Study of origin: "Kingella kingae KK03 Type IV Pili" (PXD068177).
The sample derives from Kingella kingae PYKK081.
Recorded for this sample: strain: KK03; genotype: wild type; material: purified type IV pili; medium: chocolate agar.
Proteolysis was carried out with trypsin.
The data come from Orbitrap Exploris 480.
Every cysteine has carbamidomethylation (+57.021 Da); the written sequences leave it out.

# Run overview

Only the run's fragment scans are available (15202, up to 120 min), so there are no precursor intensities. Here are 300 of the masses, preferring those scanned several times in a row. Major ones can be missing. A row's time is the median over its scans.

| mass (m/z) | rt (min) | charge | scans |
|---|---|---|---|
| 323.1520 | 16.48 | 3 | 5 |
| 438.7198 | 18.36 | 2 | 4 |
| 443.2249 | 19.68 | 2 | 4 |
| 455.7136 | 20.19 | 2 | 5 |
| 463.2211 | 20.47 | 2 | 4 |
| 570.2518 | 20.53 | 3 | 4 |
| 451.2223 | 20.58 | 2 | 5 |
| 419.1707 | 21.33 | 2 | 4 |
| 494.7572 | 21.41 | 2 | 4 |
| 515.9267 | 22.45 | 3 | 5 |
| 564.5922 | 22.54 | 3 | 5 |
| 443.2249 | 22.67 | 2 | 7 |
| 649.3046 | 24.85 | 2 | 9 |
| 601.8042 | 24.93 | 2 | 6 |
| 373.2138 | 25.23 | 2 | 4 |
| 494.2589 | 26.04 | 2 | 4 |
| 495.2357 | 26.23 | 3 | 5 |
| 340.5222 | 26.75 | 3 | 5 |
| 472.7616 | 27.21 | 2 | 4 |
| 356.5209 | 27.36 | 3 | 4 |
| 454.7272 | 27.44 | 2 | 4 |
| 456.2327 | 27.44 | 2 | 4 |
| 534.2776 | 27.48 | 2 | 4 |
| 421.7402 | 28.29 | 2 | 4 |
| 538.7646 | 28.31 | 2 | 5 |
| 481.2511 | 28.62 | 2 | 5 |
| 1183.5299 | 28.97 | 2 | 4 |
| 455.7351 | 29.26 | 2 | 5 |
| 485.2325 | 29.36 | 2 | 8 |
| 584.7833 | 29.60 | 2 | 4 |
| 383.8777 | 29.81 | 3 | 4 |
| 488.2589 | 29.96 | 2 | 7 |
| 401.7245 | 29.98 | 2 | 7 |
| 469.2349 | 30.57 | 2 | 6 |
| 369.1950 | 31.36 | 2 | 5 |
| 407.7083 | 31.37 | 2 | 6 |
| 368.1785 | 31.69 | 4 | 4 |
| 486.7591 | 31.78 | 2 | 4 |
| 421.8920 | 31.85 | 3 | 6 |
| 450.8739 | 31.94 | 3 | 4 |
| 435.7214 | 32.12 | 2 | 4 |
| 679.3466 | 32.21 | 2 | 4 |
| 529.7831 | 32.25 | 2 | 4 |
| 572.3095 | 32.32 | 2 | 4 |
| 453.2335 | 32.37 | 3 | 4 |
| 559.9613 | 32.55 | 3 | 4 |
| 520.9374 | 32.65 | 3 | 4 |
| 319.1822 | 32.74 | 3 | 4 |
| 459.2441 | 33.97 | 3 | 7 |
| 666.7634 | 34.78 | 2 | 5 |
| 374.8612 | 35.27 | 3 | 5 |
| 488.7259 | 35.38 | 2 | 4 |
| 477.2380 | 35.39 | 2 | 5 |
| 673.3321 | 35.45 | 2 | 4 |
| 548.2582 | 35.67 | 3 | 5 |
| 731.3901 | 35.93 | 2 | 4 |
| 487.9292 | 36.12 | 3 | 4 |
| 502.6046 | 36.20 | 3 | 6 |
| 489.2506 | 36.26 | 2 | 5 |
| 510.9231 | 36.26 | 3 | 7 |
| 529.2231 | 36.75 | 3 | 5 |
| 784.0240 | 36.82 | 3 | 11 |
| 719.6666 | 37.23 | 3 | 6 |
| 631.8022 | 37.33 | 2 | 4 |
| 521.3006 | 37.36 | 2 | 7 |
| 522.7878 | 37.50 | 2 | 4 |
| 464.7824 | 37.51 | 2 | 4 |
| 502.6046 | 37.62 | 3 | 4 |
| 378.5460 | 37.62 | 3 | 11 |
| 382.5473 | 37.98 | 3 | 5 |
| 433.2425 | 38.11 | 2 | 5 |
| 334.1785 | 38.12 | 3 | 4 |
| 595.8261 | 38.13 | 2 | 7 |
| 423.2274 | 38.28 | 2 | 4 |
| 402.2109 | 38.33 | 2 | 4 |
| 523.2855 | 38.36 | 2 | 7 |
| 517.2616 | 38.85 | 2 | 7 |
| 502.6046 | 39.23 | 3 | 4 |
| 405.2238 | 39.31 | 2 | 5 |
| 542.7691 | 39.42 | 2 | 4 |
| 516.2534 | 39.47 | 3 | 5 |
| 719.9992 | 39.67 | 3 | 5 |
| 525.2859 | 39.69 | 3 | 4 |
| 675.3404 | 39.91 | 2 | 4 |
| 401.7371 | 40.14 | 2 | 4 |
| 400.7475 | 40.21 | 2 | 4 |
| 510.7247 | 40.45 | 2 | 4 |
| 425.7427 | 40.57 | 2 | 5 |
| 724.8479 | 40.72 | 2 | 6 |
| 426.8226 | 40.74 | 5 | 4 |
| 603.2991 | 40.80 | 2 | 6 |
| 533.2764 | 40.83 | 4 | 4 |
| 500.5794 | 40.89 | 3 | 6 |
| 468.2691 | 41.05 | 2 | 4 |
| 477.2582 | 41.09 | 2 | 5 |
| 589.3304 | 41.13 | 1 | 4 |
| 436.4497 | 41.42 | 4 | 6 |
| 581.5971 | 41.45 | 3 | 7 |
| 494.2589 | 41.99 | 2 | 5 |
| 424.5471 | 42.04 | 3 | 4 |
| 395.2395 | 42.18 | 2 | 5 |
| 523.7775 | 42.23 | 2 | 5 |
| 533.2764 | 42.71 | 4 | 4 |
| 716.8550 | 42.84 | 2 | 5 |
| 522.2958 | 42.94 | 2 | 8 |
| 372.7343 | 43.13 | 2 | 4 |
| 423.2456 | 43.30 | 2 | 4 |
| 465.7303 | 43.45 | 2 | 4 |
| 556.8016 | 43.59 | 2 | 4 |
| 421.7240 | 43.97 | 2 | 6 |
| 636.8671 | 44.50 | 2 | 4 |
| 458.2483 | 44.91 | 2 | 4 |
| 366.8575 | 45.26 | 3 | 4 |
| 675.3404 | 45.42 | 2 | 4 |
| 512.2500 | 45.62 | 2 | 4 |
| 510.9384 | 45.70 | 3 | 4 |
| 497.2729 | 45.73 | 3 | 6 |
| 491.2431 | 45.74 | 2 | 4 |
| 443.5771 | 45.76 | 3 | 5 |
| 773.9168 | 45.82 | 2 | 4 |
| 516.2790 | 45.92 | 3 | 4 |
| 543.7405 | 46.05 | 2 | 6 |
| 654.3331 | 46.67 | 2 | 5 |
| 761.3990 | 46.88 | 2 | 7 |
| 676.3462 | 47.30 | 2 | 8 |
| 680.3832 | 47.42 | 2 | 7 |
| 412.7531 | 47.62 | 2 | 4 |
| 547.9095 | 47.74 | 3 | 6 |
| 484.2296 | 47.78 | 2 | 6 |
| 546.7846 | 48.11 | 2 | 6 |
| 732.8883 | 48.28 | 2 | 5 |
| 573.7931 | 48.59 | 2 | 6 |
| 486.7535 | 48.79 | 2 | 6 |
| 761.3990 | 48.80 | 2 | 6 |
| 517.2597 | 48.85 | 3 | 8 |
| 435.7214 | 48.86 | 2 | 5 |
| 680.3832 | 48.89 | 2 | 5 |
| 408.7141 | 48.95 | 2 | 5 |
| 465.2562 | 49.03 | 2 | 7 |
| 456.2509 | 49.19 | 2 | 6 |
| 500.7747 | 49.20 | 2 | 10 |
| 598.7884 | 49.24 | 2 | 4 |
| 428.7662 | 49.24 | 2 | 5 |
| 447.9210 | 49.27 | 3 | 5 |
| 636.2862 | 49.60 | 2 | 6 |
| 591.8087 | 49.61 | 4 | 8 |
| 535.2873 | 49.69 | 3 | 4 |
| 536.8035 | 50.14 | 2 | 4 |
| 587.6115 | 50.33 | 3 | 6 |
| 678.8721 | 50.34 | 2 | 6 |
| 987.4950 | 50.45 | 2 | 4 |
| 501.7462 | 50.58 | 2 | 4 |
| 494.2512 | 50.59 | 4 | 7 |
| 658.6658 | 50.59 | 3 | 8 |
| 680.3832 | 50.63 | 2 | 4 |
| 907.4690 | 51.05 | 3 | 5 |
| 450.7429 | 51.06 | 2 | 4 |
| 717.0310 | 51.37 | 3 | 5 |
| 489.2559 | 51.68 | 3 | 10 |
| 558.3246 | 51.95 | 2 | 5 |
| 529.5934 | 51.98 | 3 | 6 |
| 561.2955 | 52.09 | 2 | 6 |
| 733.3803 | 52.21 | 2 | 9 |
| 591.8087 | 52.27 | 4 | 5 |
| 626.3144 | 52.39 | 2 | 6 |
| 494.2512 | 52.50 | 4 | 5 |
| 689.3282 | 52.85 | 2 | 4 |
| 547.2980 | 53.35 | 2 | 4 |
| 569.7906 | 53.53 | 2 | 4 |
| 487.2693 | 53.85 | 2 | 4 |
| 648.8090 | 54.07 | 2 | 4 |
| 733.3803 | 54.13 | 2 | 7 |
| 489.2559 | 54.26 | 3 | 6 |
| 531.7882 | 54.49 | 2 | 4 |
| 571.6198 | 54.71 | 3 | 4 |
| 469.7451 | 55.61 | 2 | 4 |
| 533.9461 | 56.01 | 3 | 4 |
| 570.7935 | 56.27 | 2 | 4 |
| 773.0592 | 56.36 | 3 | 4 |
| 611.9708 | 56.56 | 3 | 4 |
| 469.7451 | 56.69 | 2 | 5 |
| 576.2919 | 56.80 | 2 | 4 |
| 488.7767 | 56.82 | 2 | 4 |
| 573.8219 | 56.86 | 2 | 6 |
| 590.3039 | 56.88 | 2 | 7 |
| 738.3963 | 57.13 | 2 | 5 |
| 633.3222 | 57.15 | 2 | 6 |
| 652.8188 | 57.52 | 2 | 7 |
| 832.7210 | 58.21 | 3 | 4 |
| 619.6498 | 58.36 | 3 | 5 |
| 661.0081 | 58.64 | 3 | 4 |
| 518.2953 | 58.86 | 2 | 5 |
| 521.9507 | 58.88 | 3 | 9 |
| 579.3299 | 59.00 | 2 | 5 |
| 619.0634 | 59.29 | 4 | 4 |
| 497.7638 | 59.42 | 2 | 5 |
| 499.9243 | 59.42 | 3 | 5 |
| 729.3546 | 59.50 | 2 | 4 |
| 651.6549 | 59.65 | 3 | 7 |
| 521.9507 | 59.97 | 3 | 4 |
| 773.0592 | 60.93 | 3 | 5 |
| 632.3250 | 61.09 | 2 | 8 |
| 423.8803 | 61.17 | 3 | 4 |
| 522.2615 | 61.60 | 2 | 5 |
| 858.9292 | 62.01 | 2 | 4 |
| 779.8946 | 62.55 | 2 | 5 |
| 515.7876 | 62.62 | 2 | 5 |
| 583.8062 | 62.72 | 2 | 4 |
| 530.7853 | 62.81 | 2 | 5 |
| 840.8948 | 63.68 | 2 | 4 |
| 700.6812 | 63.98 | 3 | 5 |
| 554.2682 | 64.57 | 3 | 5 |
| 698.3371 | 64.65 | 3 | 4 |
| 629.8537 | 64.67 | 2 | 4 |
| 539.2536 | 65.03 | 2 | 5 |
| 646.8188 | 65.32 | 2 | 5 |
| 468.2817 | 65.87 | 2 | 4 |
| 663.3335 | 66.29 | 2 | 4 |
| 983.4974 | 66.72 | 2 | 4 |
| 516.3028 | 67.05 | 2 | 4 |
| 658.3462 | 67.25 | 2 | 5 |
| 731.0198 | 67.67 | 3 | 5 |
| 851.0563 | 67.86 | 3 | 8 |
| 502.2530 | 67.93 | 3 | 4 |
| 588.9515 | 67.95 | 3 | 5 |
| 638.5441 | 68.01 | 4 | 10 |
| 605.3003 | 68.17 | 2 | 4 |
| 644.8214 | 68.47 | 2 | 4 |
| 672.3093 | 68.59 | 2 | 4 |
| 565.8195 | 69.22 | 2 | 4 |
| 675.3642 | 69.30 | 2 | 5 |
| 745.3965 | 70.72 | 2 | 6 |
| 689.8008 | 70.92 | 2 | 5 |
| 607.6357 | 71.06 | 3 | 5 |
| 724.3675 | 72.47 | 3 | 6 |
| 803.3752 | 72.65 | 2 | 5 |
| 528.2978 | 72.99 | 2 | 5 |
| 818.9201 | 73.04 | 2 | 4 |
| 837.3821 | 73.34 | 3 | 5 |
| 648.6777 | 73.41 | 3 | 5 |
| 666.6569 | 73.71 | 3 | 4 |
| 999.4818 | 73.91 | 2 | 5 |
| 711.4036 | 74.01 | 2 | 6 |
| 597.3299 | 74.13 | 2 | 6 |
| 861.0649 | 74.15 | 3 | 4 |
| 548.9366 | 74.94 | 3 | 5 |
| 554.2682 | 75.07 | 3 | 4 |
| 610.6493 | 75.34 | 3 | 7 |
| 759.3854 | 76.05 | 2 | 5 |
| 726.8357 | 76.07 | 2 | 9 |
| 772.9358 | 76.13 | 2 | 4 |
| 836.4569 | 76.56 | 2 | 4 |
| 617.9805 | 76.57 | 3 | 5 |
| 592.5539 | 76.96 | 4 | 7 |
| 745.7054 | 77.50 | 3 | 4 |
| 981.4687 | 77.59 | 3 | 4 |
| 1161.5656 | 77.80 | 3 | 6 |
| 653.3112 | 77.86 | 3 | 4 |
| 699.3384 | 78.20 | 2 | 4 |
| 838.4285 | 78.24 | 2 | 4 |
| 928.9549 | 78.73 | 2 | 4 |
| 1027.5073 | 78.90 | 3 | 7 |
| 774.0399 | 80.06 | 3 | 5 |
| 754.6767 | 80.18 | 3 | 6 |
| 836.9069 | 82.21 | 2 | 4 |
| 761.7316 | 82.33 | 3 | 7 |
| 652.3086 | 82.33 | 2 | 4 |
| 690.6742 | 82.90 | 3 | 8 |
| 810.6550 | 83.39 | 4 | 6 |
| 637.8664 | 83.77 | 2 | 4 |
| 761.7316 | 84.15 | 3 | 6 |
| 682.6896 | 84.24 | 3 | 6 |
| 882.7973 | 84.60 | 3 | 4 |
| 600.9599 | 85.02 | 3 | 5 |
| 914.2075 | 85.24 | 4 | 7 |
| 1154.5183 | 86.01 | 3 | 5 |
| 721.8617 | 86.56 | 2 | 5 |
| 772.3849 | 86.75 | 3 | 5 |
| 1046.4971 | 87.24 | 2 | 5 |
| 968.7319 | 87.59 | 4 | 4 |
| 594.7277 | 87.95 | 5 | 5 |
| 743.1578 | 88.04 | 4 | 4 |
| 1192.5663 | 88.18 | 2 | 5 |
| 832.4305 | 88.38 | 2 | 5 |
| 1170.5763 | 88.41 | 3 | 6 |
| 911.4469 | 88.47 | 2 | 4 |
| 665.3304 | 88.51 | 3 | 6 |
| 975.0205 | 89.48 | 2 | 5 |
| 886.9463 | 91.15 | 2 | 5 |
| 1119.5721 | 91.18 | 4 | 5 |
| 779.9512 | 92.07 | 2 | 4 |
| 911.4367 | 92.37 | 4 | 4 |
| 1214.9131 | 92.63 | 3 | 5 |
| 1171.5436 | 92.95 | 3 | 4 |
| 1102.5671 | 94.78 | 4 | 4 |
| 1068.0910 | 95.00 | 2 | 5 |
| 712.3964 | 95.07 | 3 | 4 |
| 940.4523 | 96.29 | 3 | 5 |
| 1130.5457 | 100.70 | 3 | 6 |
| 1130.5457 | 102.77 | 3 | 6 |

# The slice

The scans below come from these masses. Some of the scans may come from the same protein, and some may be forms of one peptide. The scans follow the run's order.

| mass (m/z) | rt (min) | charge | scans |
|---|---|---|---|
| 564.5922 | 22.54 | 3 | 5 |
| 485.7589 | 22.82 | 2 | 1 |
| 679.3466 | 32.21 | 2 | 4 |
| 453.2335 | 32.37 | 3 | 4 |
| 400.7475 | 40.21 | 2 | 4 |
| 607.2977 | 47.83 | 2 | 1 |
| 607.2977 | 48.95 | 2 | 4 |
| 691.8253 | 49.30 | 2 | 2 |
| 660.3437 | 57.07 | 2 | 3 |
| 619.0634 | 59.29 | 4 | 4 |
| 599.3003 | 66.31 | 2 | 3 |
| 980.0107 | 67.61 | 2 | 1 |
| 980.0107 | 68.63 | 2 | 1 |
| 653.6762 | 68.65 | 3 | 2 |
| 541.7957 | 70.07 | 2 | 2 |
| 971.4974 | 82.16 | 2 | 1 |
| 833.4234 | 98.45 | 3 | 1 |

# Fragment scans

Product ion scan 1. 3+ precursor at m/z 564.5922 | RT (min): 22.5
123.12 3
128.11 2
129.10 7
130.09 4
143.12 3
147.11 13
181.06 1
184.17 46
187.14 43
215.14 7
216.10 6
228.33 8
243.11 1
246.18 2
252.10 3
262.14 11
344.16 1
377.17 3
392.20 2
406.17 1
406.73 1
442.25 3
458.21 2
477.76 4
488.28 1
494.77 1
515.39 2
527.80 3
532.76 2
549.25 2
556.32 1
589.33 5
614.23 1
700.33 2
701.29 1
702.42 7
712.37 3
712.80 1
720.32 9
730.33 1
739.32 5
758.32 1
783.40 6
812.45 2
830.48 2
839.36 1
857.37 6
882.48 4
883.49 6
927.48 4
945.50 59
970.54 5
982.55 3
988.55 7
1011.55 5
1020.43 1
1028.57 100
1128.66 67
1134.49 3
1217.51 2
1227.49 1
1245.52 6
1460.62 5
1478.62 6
Possible sequences:
  TLSQQNYHGNATDDK: 99%
Protein: Cytolysin RtxA (rtxA, A1YKW7)
Marked peaks:
| m/z | ion |
|---|---|
| 147.11 | y1 |
| 262.14 | y2 |
| 377.17 | y3 |
| 549.25 | y5 |
| 720.32 | y7 |
| 857.37 | y8 |
| 1134.49 | y10 |
| 739.32 | y13^2+ |
| 215.14 | b2 |
| 129.10 | y1-H2O |
| 130.09 | y1-NH3 |
| 839.36 | y8-H2O |
| 1245.52 | y11-NH3 |
| 1460.62 | y13-NH3 |
| 187.14 | a2 |
| 243.11 | GNA internal |
| 344.16 | SQQ internal |
| 406.17 | QNY internal |

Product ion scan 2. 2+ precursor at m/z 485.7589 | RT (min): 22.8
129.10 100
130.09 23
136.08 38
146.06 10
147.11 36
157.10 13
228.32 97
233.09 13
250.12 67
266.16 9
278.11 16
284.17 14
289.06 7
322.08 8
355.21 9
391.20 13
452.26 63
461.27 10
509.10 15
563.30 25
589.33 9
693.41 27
Possible sequences:
  NYLQPAHK: 99%
Protein: Cytolysin RtxA (rtxA, A1YKW7)
Marked peaks:
| m/z | ion |
|---|---|
| 147.11 | y1 |
| 284.17 | y2 |
| 355.21 | y3 |
| 452.26 | y4 |
| 693.41 | y6 |
| 278.11 | b2 |
| 391.20 | b3 |
| 129.10 | y1-H2O |
| 130.09 | y1-NH3 |
| 266.16 | y2-H2O |
| 563.30 | y5-NH3 |
| 250.12 | a2 |
| 136.08 | immonium Y |

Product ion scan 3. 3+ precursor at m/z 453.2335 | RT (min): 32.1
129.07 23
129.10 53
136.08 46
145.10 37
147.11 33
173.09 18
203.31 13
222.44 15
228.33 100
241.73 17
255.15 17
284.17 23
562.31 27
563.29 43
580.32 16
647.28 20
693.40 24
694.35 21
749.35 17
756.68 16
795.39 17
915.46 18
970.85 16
Compared with scan 2, the neutral mass is about 387.18 Da heavier. Shared peaks include that scan's y1, y2 and y6.
Possible sequences:
  GATASNYLQPAHK: 90%
Protein: Cytolysin RtxA (rtxA, A1YKW7)
Marked peaks:
| m/z | ion |
|---|---|
| 147.11 | y1 |
| 284.17 | y2 |
| 580.32 | y5 |
| 693.40 | y6 |
| 129.07 | b2 |
| 129.10 | y1-H2O |
| 563.29 | y5-NH3 |
| 647.28 | b7-H2O |
| 136.08 | immonium Y |

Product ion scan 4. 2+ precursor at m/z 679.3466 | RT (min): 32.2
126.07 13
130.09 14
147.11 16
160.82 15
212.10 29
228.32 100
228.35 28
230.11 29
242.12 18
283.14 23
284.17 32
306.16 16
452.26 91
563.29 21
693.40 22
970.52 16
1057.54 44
Same neutral mass as scan 3, at another charge and at about the same time. The peaks in common include that scan's y1, y2 and y6.
Possible sequences:
  GATASNYLQPAHK: 99%
Protein: Cytolysin RtxA (rtxA, A1YKW7)
Marked peaks:
| m/z | ion |
|---|---|
| 147.11 | y1 |
| 284.17 | y2 |
| 452.26 | y4 |
| 693.40 | y6 |
| 970.52 | y8 |
| 1057.54 | y9 |
| 230.11 | b3 |
| 130.09 | y1-NH3 |
| 563.29 | y5-NH3 |
| 212.10 | b3-H2O |
| 283.14 | b4-H2O |

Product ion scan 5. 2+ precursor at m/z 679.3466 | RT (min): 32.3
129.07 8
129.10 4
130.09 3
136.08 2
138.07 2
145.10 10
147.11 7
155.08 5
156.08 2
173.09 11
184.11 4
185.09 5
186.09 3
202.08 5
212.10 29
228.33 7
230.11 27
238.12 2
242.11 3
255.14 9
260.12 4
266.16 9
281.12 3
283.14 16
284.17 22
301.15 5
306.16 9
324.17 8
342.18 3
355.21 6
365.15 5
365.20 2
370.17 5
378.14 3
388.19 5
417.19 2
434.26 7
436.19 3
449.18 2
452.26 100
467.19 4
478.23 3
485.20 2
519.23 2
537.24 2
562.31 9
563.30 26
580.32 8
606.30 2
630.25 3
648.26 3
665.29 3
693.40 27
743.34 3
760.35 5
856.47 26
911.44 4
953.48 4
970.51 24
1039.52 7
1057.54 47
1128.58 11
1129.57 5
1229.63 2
The same precursor as scan 4 and at about the same time. Recurring here: scan 4's b3, y1, y2, y4, y6, y8 and y9.
Possible sequences:
  GATASNYLQPAHK: 99%
Protein: Cytolysin RtxA (rtxA, A1YKW7)
Marked peaks:
| m/z | ion |
|---|---|
| 147.11 | y1 |
| 284.17 | y2 |
| 355.21 | y3 |
| 452.26 | y4 |
| 580.32 | y5 |
| 693.40 | y6 |
| 856.47 | y7 |
| 970.51 | y8 |
| 1057.54 | y9 |
| 1128.58 | y10 |
| 1229.63 | y11 |
| 129.07 | b2 |
| 230.11 | b3 |
| 301.15 | b4 |
| 388.19 | b5 |
| 665.29 | b7 |
| 129.10 | y1-H2O |
| 130.09 | y1-NH3 |
| 266.16 | y2-H2O |
| 563.30 | y5-NH3 |
| 953.48 | y8-NH3 |
| 212.10 | b3-H2O |
| 283.14 | b4-H2O |
| 370.17 | b5-H2O |
| 485.20 | b6-NH3 |
| 648.26 | b7-NH3 |
| 145.10 | AT-CO internal |
| 155.08 | AT-H2O internal |
| 173.09 | AT internal |
| 202.08 | SN internal |
| 242.11 | TAS-H2O internal |
| 260.12 | TAS internal |
| 306.16 | PAH internal |
| 365.15 | SNY internal |
| 478.23 | SNYL internal |
| 136.08 | immonium Y |

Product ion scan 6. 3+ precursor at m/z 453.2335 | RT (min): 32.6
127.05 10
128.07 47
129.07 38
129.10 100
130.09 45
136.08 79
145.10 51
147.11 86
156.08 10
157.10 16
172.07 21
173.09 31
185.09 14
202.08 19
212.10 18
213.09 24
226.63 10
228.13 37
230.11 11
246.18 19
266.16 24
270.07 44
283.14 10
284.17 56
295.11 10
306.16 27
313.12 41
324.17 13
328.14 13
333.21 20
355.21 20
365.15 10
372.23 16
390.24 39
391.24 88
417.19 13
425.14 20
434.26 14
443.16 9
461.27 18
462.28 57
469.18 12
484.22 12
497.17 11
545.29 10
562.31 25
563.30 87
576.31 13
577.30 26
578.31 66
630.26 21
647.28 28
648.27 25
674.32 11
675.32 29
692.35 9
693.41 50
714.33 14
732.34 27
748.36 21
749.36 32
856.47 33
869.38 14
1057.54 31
Same precursor as scan 3. Shared peaks include scan 3's b2, y1, y2 and y6.
Possible sequences:
  GATASNYLQPAHK: 99%
Protein: Cytolysin RtxA (rtxA, A1YKW7)
Marked peaks:
| m/z | ion |
|---|---|
| 147.11 | y1 |
| 284.17 | y2 |
| 355.21 | y3 |
| 226.63 | y4^2+ |
| 693.41 | y6 |
| 856.47 | y7 |
| 1057.54 | y9 |
| 129.07 | b2 |
| 230.11 | b3 |
| 129.10 | y1-H2O |
| 130.09 | y1-NH3 |
| 266.16 | y2-H2O |
| 563.30 | y5-NH3 |
| 212.10 | b3-H2O |
| 283.14 | b4-H2O |
| 484.22 | b6-H2O |
| 647.28 | b7-H2O |
| 648.27 | b7-NH3 |
| 306.16 | PAH internal |
| 365.15 | SNY internal |
| 136.08 | immonium Y |

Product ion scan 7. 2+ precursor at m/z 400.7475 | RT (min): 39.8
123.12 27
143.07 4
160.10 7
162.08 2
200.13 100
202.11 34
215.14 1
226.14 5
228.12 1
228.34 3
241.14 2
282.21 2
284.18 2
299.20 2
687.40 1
Possible sequences:
  IEQIIGK: 60%
Protein: Cytolysin RtxA (rtxA, A1YKW7), if the peptide is right
Marked peaks:
| m/z | ion |
|---|---|
| 687.40 | y6 |
| 215.14 | a2 |

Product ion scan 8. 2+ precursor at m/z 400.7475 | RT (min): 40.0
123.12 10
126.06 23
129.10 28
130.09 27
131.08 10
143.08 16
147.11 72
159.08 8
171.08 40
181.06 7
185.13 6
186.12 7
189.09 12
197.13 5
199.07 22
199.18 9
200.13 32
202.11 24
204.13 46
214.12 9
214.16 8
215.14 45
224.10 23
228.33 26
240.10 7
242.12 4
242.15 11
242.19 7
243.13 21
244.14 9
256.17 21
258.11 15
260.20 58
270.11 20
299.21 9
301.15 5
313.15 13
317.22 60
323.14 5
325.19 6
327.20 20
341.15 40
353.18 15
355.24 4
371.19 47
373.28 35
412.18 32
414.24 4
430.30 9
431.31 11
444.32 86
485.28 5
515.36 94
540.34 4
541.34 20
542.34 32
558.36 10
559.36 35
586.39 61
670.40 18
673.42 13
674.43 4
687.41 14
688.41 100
Possible sequences:
  IEQIIGK: 99%
Protein: Cytolysin RtxA (rtxA, A1YKW7)
Marked peaks:
| m/z | ion |
|---|---|
| 147.11 | y1 |
| 204.13 | y2 |
| 317.22 | y3 |
| 430.30 | y4 |
| 558.36 | y5 |
| 687.41 | y6 |
| 243.13 | b2 |
| 371.19 | b3 |
| 129.10 | y1-H2O |
| 130.09 | y1-NH3 |
| 186.12 | y2-H2O |
| 299.21 | y3-H2O |
| 353.18 | b3-H2O |
| 215.14 | a2 |
| 355.24 | QII internal |
Probably mixed in: ESAAALIK (2+), giving y2 260.20, y3 373.28, y4 444.32, y5 515.36, y6 586.39

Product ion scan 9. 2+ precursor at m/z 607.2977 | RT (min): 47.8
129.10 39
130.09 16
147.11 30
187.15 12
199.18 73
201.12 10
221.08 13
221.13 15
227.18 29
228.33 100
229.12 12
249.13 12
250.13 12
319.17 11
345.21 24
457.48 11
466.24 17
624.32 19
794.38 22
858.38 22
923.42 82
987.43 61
Possible sequences:
  LIESM[+15.9949]ASFGSR: 99%
Protein: Cytolysin RtxA (rtxA, A1YKW7)
Marked peaks:
| m/z | ion |
|---|---|
| 319.17 | y3 |
| 466.24 | y4 |
| 624.32 | y6 |
| 858.38 | y8 |
| 987.43 | y9 |
| 227.18 | b2 |
| 794.38 | y8-CH4SO |
| 923.42 | y9-CH4SO |
| 199.18 | a2 |

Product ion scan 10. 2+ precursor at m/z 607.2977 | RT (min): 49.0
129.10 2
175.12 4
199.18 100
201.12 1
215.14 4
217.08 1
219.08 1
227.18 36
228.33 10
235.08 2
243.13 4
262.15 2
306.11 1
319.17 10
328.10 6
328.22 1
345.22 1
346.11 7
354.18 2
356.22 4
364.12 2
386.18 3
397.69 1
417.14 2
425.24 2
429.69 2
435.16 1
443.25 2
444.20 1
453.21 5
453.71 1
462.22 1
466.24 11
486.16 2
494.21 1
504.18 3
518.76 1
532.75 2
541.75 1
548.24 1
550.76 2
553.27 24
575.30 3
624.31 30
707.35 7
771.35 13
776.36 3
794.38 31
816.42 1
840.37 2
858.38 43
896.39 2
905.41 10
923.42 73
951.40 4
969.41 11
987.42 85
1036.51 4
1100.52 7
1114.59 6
Same precursor as scan 9. The peaks in common include that scan's b2, y3, y4, y6, y8 and y9.
Possible sequences:
  LIESM[+15.9949]ASFGSR: 99%
Protein: Cytolysin RtxA (rtxA, A1YKW7)
Marked peaks:
| m/z | ion |
|---|---|
| 175.12 | y1 |
| 262.15 | y2 |
| 319.17 | y3 |
| 466.24 | y4 |
| 553.27 | y5 |
| 624.31 | y6 |
| 771.35 | y7 |
| 386.18 | y7^2+ |
| 858.38 | y8 |
| 429.69 | y8^2+ |
| 987.42 | y9 |
| 494.21 | y9^2+ |
| 1100.52 | y10 |
| 550.76 | y10^2+ |
| 227.18 | b2 |
| 356.22 | b3 |
| 443.25 | b4 |
| 707.35 | y7-CH4SO |
| 354.18 | y7-CH4SO^2+ |
| 794.38 | y8-CH4SO |
| 840.37 | y8-H2O |
| 923.42 | y9-CH4SO |
| 969.41 | y9-H2O |
| 462.22 | y9-CH4SO^2+ |
| 1036.51 | y10-CH4SO |
| 518.76 | y10-CH4SO^2+ |
| 541.75 | y10-H2O^2+ |
| 425.24 | b4-H2O |
| 199.18 | a2 |
| 328.22 | a3 |
| 575.30 | p-CH4SO^2+ |
| 215.14 | IE-CO internal |
| 217.08 | ES internal |
| 219.08 | M[+15.9949]A internal |
| 235.08 | SM[+15.9949] internal |
| 243.13 | IE internal |
| 306.11 | SM[+15.9949]A internal |
| 346.11 | ESM[+15.9949]-H2O internal |
| 364.12 | ESM[+15.9949] internal |
| 435.16 | ESM[+15.9949]A internal |

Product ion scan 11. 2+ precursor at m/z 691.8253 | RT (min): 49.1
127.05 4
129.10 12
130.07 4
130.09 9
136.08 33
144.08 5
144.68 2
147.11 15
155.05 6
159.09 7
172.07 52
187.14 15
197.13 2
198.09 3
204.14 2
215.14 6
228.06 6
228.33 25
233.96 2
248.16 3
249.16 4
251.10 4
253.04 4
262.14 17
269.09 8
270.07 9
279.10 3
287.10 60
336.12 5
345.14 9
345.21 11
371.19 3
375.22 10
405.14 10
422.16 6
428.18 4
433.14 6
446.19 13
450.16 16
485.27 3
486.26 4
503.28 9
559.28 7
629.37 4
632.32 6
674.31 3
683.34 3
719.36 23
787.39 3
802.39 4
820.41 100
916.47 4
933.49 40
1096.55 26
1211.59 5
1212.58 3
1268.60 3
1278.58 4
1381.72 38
Possible sequences:
  NGDYITSEQIDK: 99%
Protein: Cytolysin RtxA (rtxA, A1YKW7)
Marked peaks:
| m/z | ion |
|---|---|
| 147.11 | y1 |
| 262.14 | y2 |
| 375.22 | y3 |
| 503.28 | y4 |
| 719.36 | y6 |
| 820.41 | y7 |
| 933.49 | y8 |
| 1096.55 | y9 |
| 1211.59 | y10 |
| 1268.60 | y11 |
| 172.07 | b2 |
| 287.10 | b3 |
| 450.16 | b4 |
| 129.10 | y1-H2O |
| 130.09 | y1-NH3 |
| 485.27 | y4-H2O |
| 486.26 | y4-NH3 |
| 802.39 | y7-H2O |
| 916.47 | y8-NH3 |
| 155.05 | b2-NH3 |
| 269.09 | b3-H2O |
| 270.07 | b3-NH3 |
| 433.14 | b4-NH3 |
| 144.08 | a2 |
| 422.16 | a4 |
| 187.14 | IT-CO internal |
| 197.13 | IT-H2O internal |
| 215.14 | IT internal |
| 251.10 | DY-CO internal |
| 279.10 | DY internal |
| 336.12 | GDY internal |
| 345.14 | SEQ internal |
| 446.19 | TSEQ internal |
| 136.08 | immonium Y |

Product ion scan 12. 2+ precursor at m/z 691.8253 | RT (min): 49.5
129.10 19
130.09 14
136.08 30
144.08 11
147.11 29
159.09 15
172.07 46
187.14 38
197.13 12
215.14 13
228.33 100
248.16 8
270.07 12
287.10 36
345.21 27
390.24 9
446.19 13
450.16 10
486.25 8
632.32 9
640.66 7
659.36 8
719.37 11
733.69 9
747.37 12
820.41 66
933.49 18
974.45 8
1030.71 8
The same precursor as scan 11 and at about the same time. The peaks in common include that scan's b2, b3, b4, y1, y7 and y8.
Possible sequences:
  NGDYITSEQIDK: 99%
Protein: Cytolysin RtxA (rtxA, A1YKW7)
Marked peaks:
| m/z | ion |
|---|---|
| 147.11 | y1 |
| 632.32 | y5 |
| 820.41 | y7 |
| 933.49 | y8 |
| 172.07 | b2 |
| 287.10 | b3 |
| 450.16 | b4 |
| 129.10 | y1-H2O |
| 130.09 | y1-NH3 |
| 486.25 | y4-NH3 |
| 270.07 | b3-NH3 |
| 144.08 | a2 |
| 187.14 | IT-CO internal |
| 197.13 | IT-H2O internal |
| 215.14 | IT internal |
| 446.19 | TSEQ internal |
| 136.08 | immonium Y |

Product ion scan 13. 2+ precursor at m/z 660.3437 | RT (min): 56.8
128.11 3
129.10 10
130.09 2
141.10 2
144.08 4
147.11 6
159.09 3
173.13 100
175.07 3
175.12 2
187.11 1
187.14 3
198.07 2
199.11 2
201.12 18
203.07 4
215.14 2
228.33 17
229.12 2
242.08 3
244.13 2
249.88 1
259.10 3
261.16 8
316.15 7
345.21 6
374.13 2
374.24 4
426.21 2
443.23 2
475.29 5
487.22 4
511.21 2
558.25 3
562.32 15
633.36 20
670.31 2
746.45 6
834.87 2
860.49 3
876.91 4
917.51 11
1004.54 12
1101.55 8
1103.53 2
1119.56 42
Possible sequences:
  SIDSGNLASTLNK: 99%
Protein: Cytolysin RtxA (rtxA, A1YKW7)
Marked peaks:
| m/z | ion |
|---|---|
| 147.11 | y1 |
| 261.16 | y2 |
| 374.24 | y3 |
| 475.29 | y4 |
| 562.32 | y5 |
| 633.36 | y6 |
| 746.45 | y7 |
| 860.49 | y8 |
| 917.51 | y9 |
| 1004.54 | y10 |
| 1119.56 | y11 |
| 201.12 | b2 |
| 316.15 | b3 |
| 129.10 | y1-H2O |
| 130.09 | y1-NH3 |
| 244.13 | y2-NH3 |
| 1101.55 | y11-H2O |
| 670.31 | b7-NH3 |
| 173.13 | a2 |
| 175.07 | DS-CO internal |
| 187.14 | TL-CO internal |
| 203.07 | DS internal |
| 215.14 | TL internal |
| 229.12 | ID internal |
| 259.10 | SGN internal |
| 374.13 | DSGN internal |

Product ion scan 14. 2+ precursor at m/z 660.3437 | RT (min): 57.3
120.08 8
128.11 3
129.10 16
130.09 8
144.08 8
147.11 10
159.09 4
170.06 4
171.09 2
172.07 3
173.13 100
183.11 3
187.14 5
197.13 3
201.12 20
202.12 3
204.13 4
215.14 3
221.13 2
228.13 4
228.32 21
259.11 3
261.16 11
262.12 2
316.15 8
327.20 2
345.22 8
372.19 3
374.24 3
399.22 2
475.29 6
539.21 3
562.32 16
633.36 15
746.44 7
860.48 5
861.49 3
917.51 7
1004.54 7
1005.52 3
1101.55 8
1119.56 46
Same precursor as scan 13. The peaks in common include that scan's y4, y5, y6, y7, y8, y9, y10 and y11.
Possible sequences:
  SIDSGNLASTLNK: 99%
Protein: Cytolysin RtxA (rtxA, A1YKW7)
Marked peaks:
| m/z | ion |
|---|---|
| 147.11 | y1 |
| 261.16 | y2 |
| 374.24 | y3 |
| 475.29 | y4 |
| 562.32 | y5 |
| 633.36 | y6 |
| 746.44 | y7 |
| 860.48 | y8 |
| 917.51 | y9 |
| 1004.54 | y10 |
| 1119.56 | y11 |
| 201.12 | b2 |
| 316.15 | b3 |
| 129.10 | y1-H2O |
| 130.09 | y1-NH3 |
| 1101.55 | y11-H2O |
| 183.11 | b2-H2O |
| 173.13 | a2 |
| 187.14 | TL-CO internal |
| 197.13 | TL-H2O internal |
| 215.14 | TL internal |
| 228.13 | NL internal |
| 372.19 | SGNL internal |

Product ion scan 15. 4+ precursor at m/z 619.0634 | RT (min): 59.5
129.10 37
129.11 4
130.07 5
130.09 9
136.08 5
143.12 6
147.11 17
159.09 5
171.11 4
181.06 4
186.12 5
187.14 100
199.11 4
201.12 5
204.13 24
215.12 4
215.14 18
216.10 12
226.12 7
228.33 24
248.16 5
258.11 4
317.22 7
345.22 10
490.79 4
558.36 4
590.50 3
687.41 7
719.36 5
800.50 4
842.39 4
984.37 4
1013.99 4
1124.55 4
Relative to scan 8, this peptide measures about 1672.74 Da heavier. The peaks in common include that scan's y1, y2, y3, y5 and y6.
Possible sequences:
  TLSQQNYHGNATDDKIEQIIGK: 90%
Protein: Cytolysin RtxA (rtxA, A1YKW7)
Marked peaks:
| m/z | ion |
|---|---|
| 147.11 | y1 |
| 204.13 | y2 |
| 317.22 | y3 |
| 558.36 | y5 |
| 687.41 | y6 |
| 800.50 | y7 |
| 215.14 | b2 |
| 129.10 | y1-H2O |
| 130.09 | y1-NH3 |
| 186.12 | y2-H2O |
| 1013.99 | y18-NH3^2+ |
| 187.14 | a2 |
| 143.12 | IG-CO internal |
| 171.11 | IG internal |
| 201.12 | LS internal |
| 216.10 | SQ internal |
| 258.11 | EQ internal |
| 136.08 | immonium Y |

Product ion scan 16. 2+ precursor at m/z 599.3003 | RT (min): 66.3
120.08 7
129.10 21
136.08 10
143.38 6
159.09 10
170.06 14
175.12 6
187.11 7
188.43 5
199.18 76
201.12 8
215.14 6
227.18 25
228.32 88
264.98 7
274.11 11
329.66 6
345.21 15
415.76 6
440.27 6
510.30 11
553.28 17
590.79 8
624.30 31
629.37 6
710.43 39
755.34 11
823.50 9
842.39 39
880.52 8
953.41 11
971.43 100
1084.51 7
Against scan 9, this peptide measures about 15.99 Da lighter. Shared peaks include that scan's b2 and y6. Moved by the same mass: that scan's y8 to 842.39, y9 to 971.43.
Possible sequences:
  LIESMASFGSR: 99%
Protein: Cytolysin RtxA (rtxA, A1YKW7)
Marked peaks:
| m/z | ion |
|---|---|
| 175.12 | y1 |
| 553.28 | y5 |
| 624.30 | y6 |
| 755.34 | y7 |
| 842.39 | y8 |
| 971.43 | y9 |
| 1084.51 | y10 |
| 227.18 | b2 |
| 953.41 | y9-H2O |
| 199.18 | a2 |
| 590.79 | p-NH3^2+ |
| 120.08 | immonium F |

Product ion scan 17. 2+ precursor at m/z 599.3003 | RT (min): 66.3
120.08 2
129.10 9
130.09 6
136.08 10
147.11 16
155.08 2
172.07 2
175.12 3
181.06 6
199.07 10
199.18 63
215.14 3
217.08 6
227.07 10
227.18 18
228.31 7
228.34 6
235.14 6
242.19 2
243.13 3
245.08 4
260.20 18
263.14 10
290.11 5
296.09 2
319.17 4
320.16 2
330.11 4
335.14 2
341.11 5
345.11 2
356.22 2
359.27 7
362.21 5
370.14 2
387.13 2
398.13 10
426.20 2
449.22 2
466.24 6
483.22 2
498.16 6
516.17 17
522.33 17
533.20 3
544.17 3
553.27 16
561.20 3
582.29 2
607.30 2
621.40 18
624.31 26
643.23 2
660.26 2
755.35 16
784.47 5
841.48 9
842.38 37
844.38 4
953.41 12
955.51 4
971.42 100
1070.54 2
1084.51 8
The same precursor as scan 16 and at about the same time. The peaks in common include that scan's b2, y1, y5, y6, y7, y8, y9 and y10.
Possible sequences:
  LIESMASFGSR: 99%
Protein: Cytolysin RtxA (rtxA, A1YKW7)
Marked peaks:
| m/z | ion |
|---|---|
| 175.12 | y1 |
| 319.17 | y3 |
| 466.24 | y4 |
| 553.27 | y5 |
| 624.31 | y6 |
| 755.35 | y7 |
| 842.38 | y8 |
| 971.42 | y9 |
| 1084.51 | y10 |
| 227.18 | b2 |
| 356.22 | b3 |
| 449.22 | y4-NH3 |
| 953.41 | y9-H2O |
| 199.18 | a2 |
| 199.07 | ES-H2O internal |
| 215.14 | IE-CO internal |
| 217.08 | ES internal |
| 243.13 | IE internal |
| 120.08 | immonium F |

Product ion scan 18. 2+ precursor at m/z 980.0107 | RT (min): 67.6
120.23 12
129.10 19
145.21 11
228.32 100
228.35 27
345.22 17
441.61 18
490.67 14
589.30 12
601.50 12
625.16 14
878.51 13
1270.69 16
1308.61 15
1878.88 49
Possible sequences:
  QTGTITSAQLQQLAQENK: 60%
Protein: Cytolysin RtxA (rtxA, A1YKW7), if the peptide is right
Marked peaks:
| m/z | ion |
|---|---|
| 589.30 | y5 |
| 1270.69 | y11 |
| 129.10 | y1-H2O |

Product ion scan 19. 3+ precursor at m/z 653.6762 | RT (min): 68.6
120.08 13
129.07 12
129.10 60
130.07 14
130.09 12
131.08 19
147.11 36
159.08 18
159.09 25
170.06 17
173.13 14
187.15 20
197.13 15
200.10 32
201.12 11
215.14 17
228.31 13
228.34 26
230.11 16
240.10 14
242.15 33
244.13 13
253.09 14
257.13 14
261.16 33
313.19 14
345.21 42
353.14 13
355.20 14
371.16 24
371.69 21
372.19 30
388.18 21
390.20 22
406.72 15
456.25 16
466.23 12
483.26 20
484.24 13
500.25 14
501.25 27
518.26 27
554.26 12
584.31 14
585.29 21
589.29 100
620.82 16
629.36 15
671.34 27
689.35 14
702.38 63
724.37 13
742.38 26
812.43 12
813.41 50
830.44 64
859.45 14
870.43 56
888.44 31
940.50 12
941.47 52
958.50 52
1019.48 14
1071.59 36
Possible sequences:
  QTGTITSAQLQQLAQENK: 99%
Protein: Cytolysin RtxA (rtxA, A1YKW7)
Marked peaks:
| m/z | ion |
|---|---|
| 147.11 | y1 |
| 261.16 | y2 |
| 131.08 | y2^2+ |
| 390.20 | y3 |
| 518.26 | y4 |
| 589.29 | y5 |
| 702.38 | y6 |
| 830.44 | y7 |
| 958.50 | y8 |
| 1071.59 | y9 |
| 230.11 | b2 |
| 388.18 | b4 |
| 689.35 | b7 |
| 888.44 | b9 |
| 129.10 | y1-H2O |
| 130.09 | y1-NH3 |
| 244.13 | y2-NH3 |
| 372.19 | y3-H2O |
| 500.25 | y4-H2O |
| 812.43 | y7-H2O |
| 813.41 | y7-NH3 |
| 406.72 | y7-H2O^2+ |
| 941.47 | y8-NH3 |
| 371.16 | b4-NH3 |
| 483.26 | b5-H2O |
| 484.24 | b5-NH3 |
| 584.31 | b6-H2O |
| 585.29 | b6-NH3 |
| 671.34 | b7-H2O |
| 742.38 | b8-H2O |
| 870.43 | b9-H2O |
| 159.08 | TG internal |
| 187.15 | TI-CO internal |
| 197.13 | TI-H2O internal |
| 200.10 | AQ internal |
| 215.14 | TI internal |
| 242.15 | QL internal |
| 257.13 | QQ internal |
| 313.19 | AQL internal |

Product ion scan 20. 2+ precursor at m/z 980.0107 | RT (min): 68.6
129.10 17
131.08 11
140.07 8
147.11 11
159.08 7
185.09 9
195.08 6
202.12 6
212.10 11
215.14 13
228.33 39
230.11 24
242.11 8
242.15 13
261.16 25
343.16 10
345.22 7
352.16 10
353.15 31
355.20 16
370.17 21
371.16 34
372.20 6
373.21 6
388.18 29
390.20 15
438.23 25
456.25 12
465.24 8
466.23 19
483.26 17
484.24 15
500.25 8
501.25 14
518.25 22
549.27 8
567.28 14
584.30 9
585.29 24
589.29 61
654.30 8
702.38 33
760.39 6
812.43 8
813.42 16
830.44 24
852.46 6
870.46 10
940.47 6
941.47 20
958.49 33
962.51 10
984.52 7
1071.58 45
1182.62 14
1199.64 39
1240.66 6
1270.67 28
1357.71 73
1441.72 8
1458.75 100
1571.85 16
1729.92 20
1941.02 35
Same neutral mass as scan 19, in a different charge state and at about the same time. Recurring here: that scan's y2, y3, y4, y5, y6, y7, y8 and y9.
Possible sequences:
  QTGTITSAQLQQLAQENK: 99%
Protein: Cytolysin RtxA (rtxA, A1YKW7)
Marked peaks:
| m/z | ion |
|---|---|
| 147.11 | y1 |
| 261.16 | y2 |
| 390.20 | y3 |
| 518.25 | y4 |
| 589.29 | y5 |
| 702.38 | y6 |
| 830.44 | y7 |
| 958.49 | y8 |
| 1071.58 | y9 |
| 1199.64 | y10 |
| 1270.67 | y11 |
| 1357.71 | y12 |
| 1458.75 | y13 |
| 1571.85 | y14 |
| 1729.92 | y16 |
| 230.11 | b2 |
| 388.18 | b4 |
| 760.39 | b8 |
| 129.10 | y1-H2O |
| 500.25 | y4-H2O |
| 812.43 | y7-H2O |
| 813.42 | y7-NH3 |
| 940.47 | y8-H2O |
| 941.47 | y8-NH3 |
| 1182.62 | y10-NH3 |
| 1441.72 | y13-NH3 |
| 212.10 | b2-H2O |
| 370.17 | b4-H2O |
| 371.16 | b4-NH3 |
| 483.26 | b5-H2O |
| 484.24 | b5-NH3 |
| 584.30 | b6-H2O |
| 585.29 | b6-NH3 |
| 202.12 | a2 |
| 131.08 | TG-CO internal |
| 159.08 | TG internal |
| 215.14 | TI internal |
| 242.15 | QL internal |
| 373.21 | TGTI internal |

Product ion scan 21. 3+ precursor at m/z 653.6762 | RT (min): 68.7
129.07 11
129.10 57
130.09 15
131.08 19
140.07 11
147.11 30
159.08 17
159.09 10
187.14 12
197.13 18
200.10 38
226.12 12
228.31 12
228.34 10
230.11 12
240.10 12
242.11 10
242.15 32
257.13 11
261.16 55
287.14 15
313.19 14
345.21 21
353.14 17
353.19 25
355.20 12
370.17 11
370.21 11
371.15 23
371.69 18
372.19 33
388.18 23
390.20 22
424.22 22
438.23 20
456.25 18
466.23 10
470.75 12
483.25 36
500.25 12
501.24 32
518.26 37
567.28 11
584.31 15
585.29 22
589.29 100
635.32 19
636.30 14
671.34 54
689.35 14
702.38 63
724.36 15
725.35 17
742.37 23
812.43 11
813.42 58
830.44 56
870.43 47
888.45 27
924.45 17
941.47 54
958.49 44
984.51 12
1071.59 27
The same precursor as scan 19 and at about the same time. Shared peaks include that scan's y2^2+, y3, y4, y5, y6, y7, y8 and y9.
Possible sequences:
  QTGTITSAQLQQLAQENK: 99%
Protein: Cytolysin RtxA (rtxA, A1YKW7)
Marked peaks:
| m/z | ion |
|---|---|
| 147.11 | y1 |
| 261.16 | y2 |
| 131.08 | y2^2+ |
| 390.20 | y3 |
| 518.26 | y4 |
| 589.29 | y5 |
| 702.38 | y6 |
| 830.44 | y7 |
| 958.49 | y8 |
| 1071.59 | y9 |
| 230.11 | b2 |
| 287.14 | b3 |
| 388.18 | b4 |
| 689.35 | b7 |
| 888.45 | b9 |
| 129.10 | y1-H2O |
| 130.09 | y1-NH3 |
| 500.25 | y4-H2O |
| 501.24 | y4-NH3 |
| 812.43 | y7-H2O |
| 813.42 | y7-NH3 |
| 941.47 | y8-NH3 |
| 470.75 | y8-H2O^2+ |
| 370.17 | b4-H2O |
| 371.15 | b4-NH3 |
| 584.31 | b6-H2O |
| 585.29 | b6-NH3 |
| 671.34 | b7-H2O |
| 742.37 | b8-H2O |
| 870.43 | b9-H2O |
| 159.08 | TG internal |
| 200.10 | AQ internal |
| 242.15 | QL internal |
| 257.13 | QQ internal |
| 313.19 | AQL internal |

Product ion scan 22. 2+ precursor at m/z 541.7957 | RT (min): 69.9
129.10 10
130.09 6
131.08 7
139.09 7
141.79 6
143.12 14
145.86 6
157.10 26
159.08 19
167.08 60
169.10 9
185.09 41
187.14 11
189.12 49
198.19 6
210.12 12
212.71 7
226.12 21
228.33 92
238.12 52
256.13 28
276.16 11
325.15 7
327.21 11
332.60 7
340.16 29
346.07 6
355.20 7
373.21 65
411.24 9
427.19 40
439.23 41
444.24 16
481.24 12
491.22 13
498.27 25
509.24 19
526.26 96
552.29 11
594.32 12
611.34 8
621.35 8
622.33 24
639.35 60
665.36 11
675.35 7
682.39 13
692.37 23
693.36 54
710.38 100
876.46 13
Possible sequences:
  SPQNVLAPSAV: 99%
Protein: Cytolysin RtxA (rtxA, A1YKW7)
Marked peaks:
| m/z | ion |
|---|---|
| 189.12 | y2 |
| 276.16 | y3 |
| 373.21 | y4 |
| 444.24 | y5 |
| 185.09 | b2 |
| 427.19 | b4 |
| 526.26 | b5 |
| 639.35 | b6 |
| 710.38 | b7 |
| 355.20 | y4-H2O |
| 167.08 | b2-H2O |
| 509.24 | b5-NH3 |
| 692.37 | b7-H2O |
| 693.36 | b7-NH3 |
| 876.46 | b9-H2O |
| 157.10 | a2 |
| 498.27 | a5 |
| 682.39 | a7 |
| 131.08 | SA-CO internal |
| 159.08 | SA internal |
| 169.10 | AP internal |
| 226.12 | PQ internal |
| 238.12 | APS-H2O internal |
| 256.13 | APS internal |
| 340.16 | PQN internal |

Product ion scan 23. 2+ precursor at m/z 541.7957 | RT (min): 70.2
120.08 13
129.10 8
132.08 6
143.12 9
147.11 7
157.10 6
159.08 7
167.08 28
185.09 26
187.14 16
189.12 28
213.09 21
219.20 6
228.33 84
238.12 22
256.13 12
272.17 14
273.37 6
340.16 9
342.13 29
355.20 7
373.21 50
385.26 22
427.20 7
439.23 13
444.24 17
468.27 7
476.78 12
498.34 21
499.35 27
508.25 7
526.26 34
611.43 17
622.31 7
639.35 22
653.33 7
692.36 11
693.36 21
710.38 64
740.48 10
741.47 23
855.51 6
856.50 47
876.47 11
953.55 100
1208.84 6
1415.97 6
Same precursor as scan 22 and at about the same time. Recurring here: scan 22's b2, b4, b5, b6, b7, y2, y4 and y5.
Possible sequences:
  SPQNVLAPSAV: 99%
Protein: Cytolysin RtxA (rtxA, A1YKW7)
Marked peaks:
| m/z | ion |
|---|---|
| 189.12 | y2 |
| 373.21 | y4 |
| 444.24 | y5 |
| 185.09 | b2 |
| 427.20 | b4 |
| 526.26 | b5 |
| 639.35 | b6 |
| 710.38 | b7 |
| 355.20 | y4-H2O |
| 167.08 | b2-H2O |
| 508.25 | b5-H2O |
| 622.31 | b6-NH3 |
| 692.36 | b7-H2O |
| 693.36 | b7-NH3 |
| 157.10 | a2 |
| 238.12 | APS-H2O internal |
| 256.13 | APS internal |
| 340.16 | PQN internal |
| 439.23 | PQNV internal |

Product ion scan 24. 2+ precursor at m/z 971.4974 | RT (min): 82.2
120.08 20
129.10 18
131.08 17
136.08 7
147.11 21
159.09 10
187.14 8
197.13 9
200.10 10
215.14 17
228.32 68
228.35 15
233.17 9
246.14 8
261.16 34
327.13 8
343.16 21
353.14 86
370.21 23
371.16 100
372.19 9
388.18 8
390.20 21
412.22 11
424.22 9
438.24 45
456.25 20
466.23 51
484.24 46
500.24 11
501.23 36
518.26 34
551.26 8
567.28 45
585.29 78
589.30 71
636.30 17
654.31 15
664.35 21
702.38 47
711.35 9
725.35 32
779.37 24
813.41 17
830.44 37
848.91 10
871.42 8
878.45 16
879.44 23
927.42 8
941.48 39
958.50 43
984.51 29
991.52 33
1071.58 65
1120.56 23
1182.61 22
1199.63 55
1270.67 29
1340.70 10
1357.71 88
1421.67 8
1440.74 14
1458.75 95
Relative to scan 19, this peptide measures about 17.03 Da lighter. The peaks in common include that scan's y2, y3, y4, y5, y6, y7, y8 and y9. Moved by the same mass: scan 19's b4 to 371.16, b9 to 871.42.
Possible sequences:
  [-17.0265]-QTGTITSAQLQQLAQENK: 99%
Protein: Cytolysin RtxA (rtxA, A1YKW7)
Marked peaks:
| m/z | ion |
|---|---|
| 147.11 | y1 |
| 261.16 | y2 |
| 390.20 | y3 |
| 518.26 | y4 |
| 589.30 | y5 |
| 702.38 | y6 |
| 830.44 | y7 |
| 958.50 | y8 |
| 1071.58 | y9 |
| 1199.63 | y10 |
| 1270.67 | y11 |
| 1357.71 | y12 |
| 1458.75 | y13 |
| 371.16 | b4 |
| 484.24 | b5 |
| 585.29 | b6 |
| 871.42 | b9 |
| 984.51 | b10 |
| 129.10 | y1-H2O |
| 372.19 | y3-H2O |
| 500.24 | y4-H2O |
| 501.23 | y4-NH3 |
| 813.41 | y7-NH3 |
| 941.48 | y8-NH3 |
| 1182.61 | y10-NH3 |
| 1340.70 | y12-NH3 |
| 1440.74 | y13-H2O |
| 353.14 | b4-H2O |
| 466.23 | b5-H2O |
| 567.28 | b6-H2O |
| 654.31 | b7-H2O |
| 725.35 | b8-H2O |
| 343.16 | a4 |
| 456.25 | a5 |
| 187.14 | TI-CO internal |
| 197.13 | TI-H2O internal |
| 200.10 | AQ internal |
| 215.14 | TI internal |
| 370.21 | QLQ internal |
| 388.18 | TSAQ internal |

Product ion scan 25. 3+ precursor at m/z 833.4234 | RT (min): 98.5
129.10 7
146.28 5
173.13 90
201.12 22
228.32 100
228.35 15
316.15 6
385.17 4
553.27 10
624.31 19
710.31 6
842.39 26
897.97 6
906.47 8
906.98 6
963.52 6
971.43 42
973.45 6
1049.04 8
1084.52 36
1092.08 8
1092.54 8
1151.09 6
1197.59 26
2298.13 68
Compared with scan 13, the neutral mass is about 1178.58 Da heavier. The peaks in common include scan 13's b2 and b3. Moved by the same mass: scan 13's y11 to 2298.13 (y22 here).
Possible sequences:
  SIDSGNLASTLNKLIESMASFGSR: 90%
Protein: Cytolysin RtxA (rtxA, A1YKW7)
Marked peaks:
| m/z | ion |
|---|---|
| 553.27 | y5 |
| 624.31 | y6 |
| 842.39 | y8 |
| 971.43 | y9 |
| 1084.52 | y10 |
| 1197.59 | y11 |
| 906.47 | y17^2+ |
| 1092.08 | y21^2+ |
| 2298.13 | y22 |
| 201.12 | b2 |
| 316.15 | b3 |
| 897.97 | y17-NH3^2+ |
| 385.17 | b4-H2O |
| 173.13 | a2 |

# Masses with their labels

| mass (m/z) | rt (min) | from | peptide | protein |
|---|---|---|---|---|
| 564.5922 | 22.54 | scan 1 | TLSQQNYHGNATDDK | rtxA |
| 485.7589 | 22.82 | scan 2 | NYLQPAHK | rtxA |
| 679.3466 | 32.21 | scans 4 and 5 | GATASNYLQPAHK | rtxA |
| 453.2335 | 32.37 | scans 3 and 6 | GATASNYLQPAHK | rtxA |
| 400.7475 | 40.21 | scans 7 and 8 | IEQIIGK | rtxA |
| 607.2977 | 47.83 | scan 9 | LIESM[+15.9949]ASFGSR | rtxA |
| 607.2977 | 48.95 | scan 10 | LIESM[+15.9949]ASFGSR | rtxA |
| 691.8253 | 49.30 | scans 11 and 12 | NGDYITSEQIDK | rtxA |
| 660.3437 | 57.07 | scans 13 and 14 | SIDSGNLASTLNK | rtxA |
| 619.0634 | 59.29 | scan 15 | TLSQQNYHGNATDDKIEQIIGK | rtxA |
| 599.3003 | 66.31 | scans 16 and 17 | LIESMASFGSR | rtxA |
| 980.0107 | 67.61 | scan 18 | QTGTITSAQLQQLAQENK (uncertain) | rtxA, if the peptide is right |
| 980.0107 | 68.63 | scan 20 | QTGTITSAQLQQLAQENK | rtxA |
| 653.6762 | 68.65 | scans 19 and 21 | QTGTITSAQLQQLAQENK | rtxA |
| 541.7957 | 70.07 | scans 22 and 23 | SPQNVLAPSAV | rtxA |
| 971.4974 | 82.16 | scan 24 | [-17.0265]-QTGTITSAQLQQLAQENK | rtxA |
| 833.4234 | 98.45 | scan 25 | SIDSGNLASTLNKLIESMASFGSR | rtxA |

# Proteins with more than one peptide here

- Scans 1, 2, 3, 4, 5, 6, 8, 9, 10, 11, 12, 13, 14, 15, 16, 17, 19, 20, 21, 22, 23, 24 and 25: 11 peptides of Cytolysin RtxA (rtxA, A1YKW7). These scans cover residues 850-883, 889-906 and 909-956 of its 956 residues. Scans 7 and 18 may belong here too.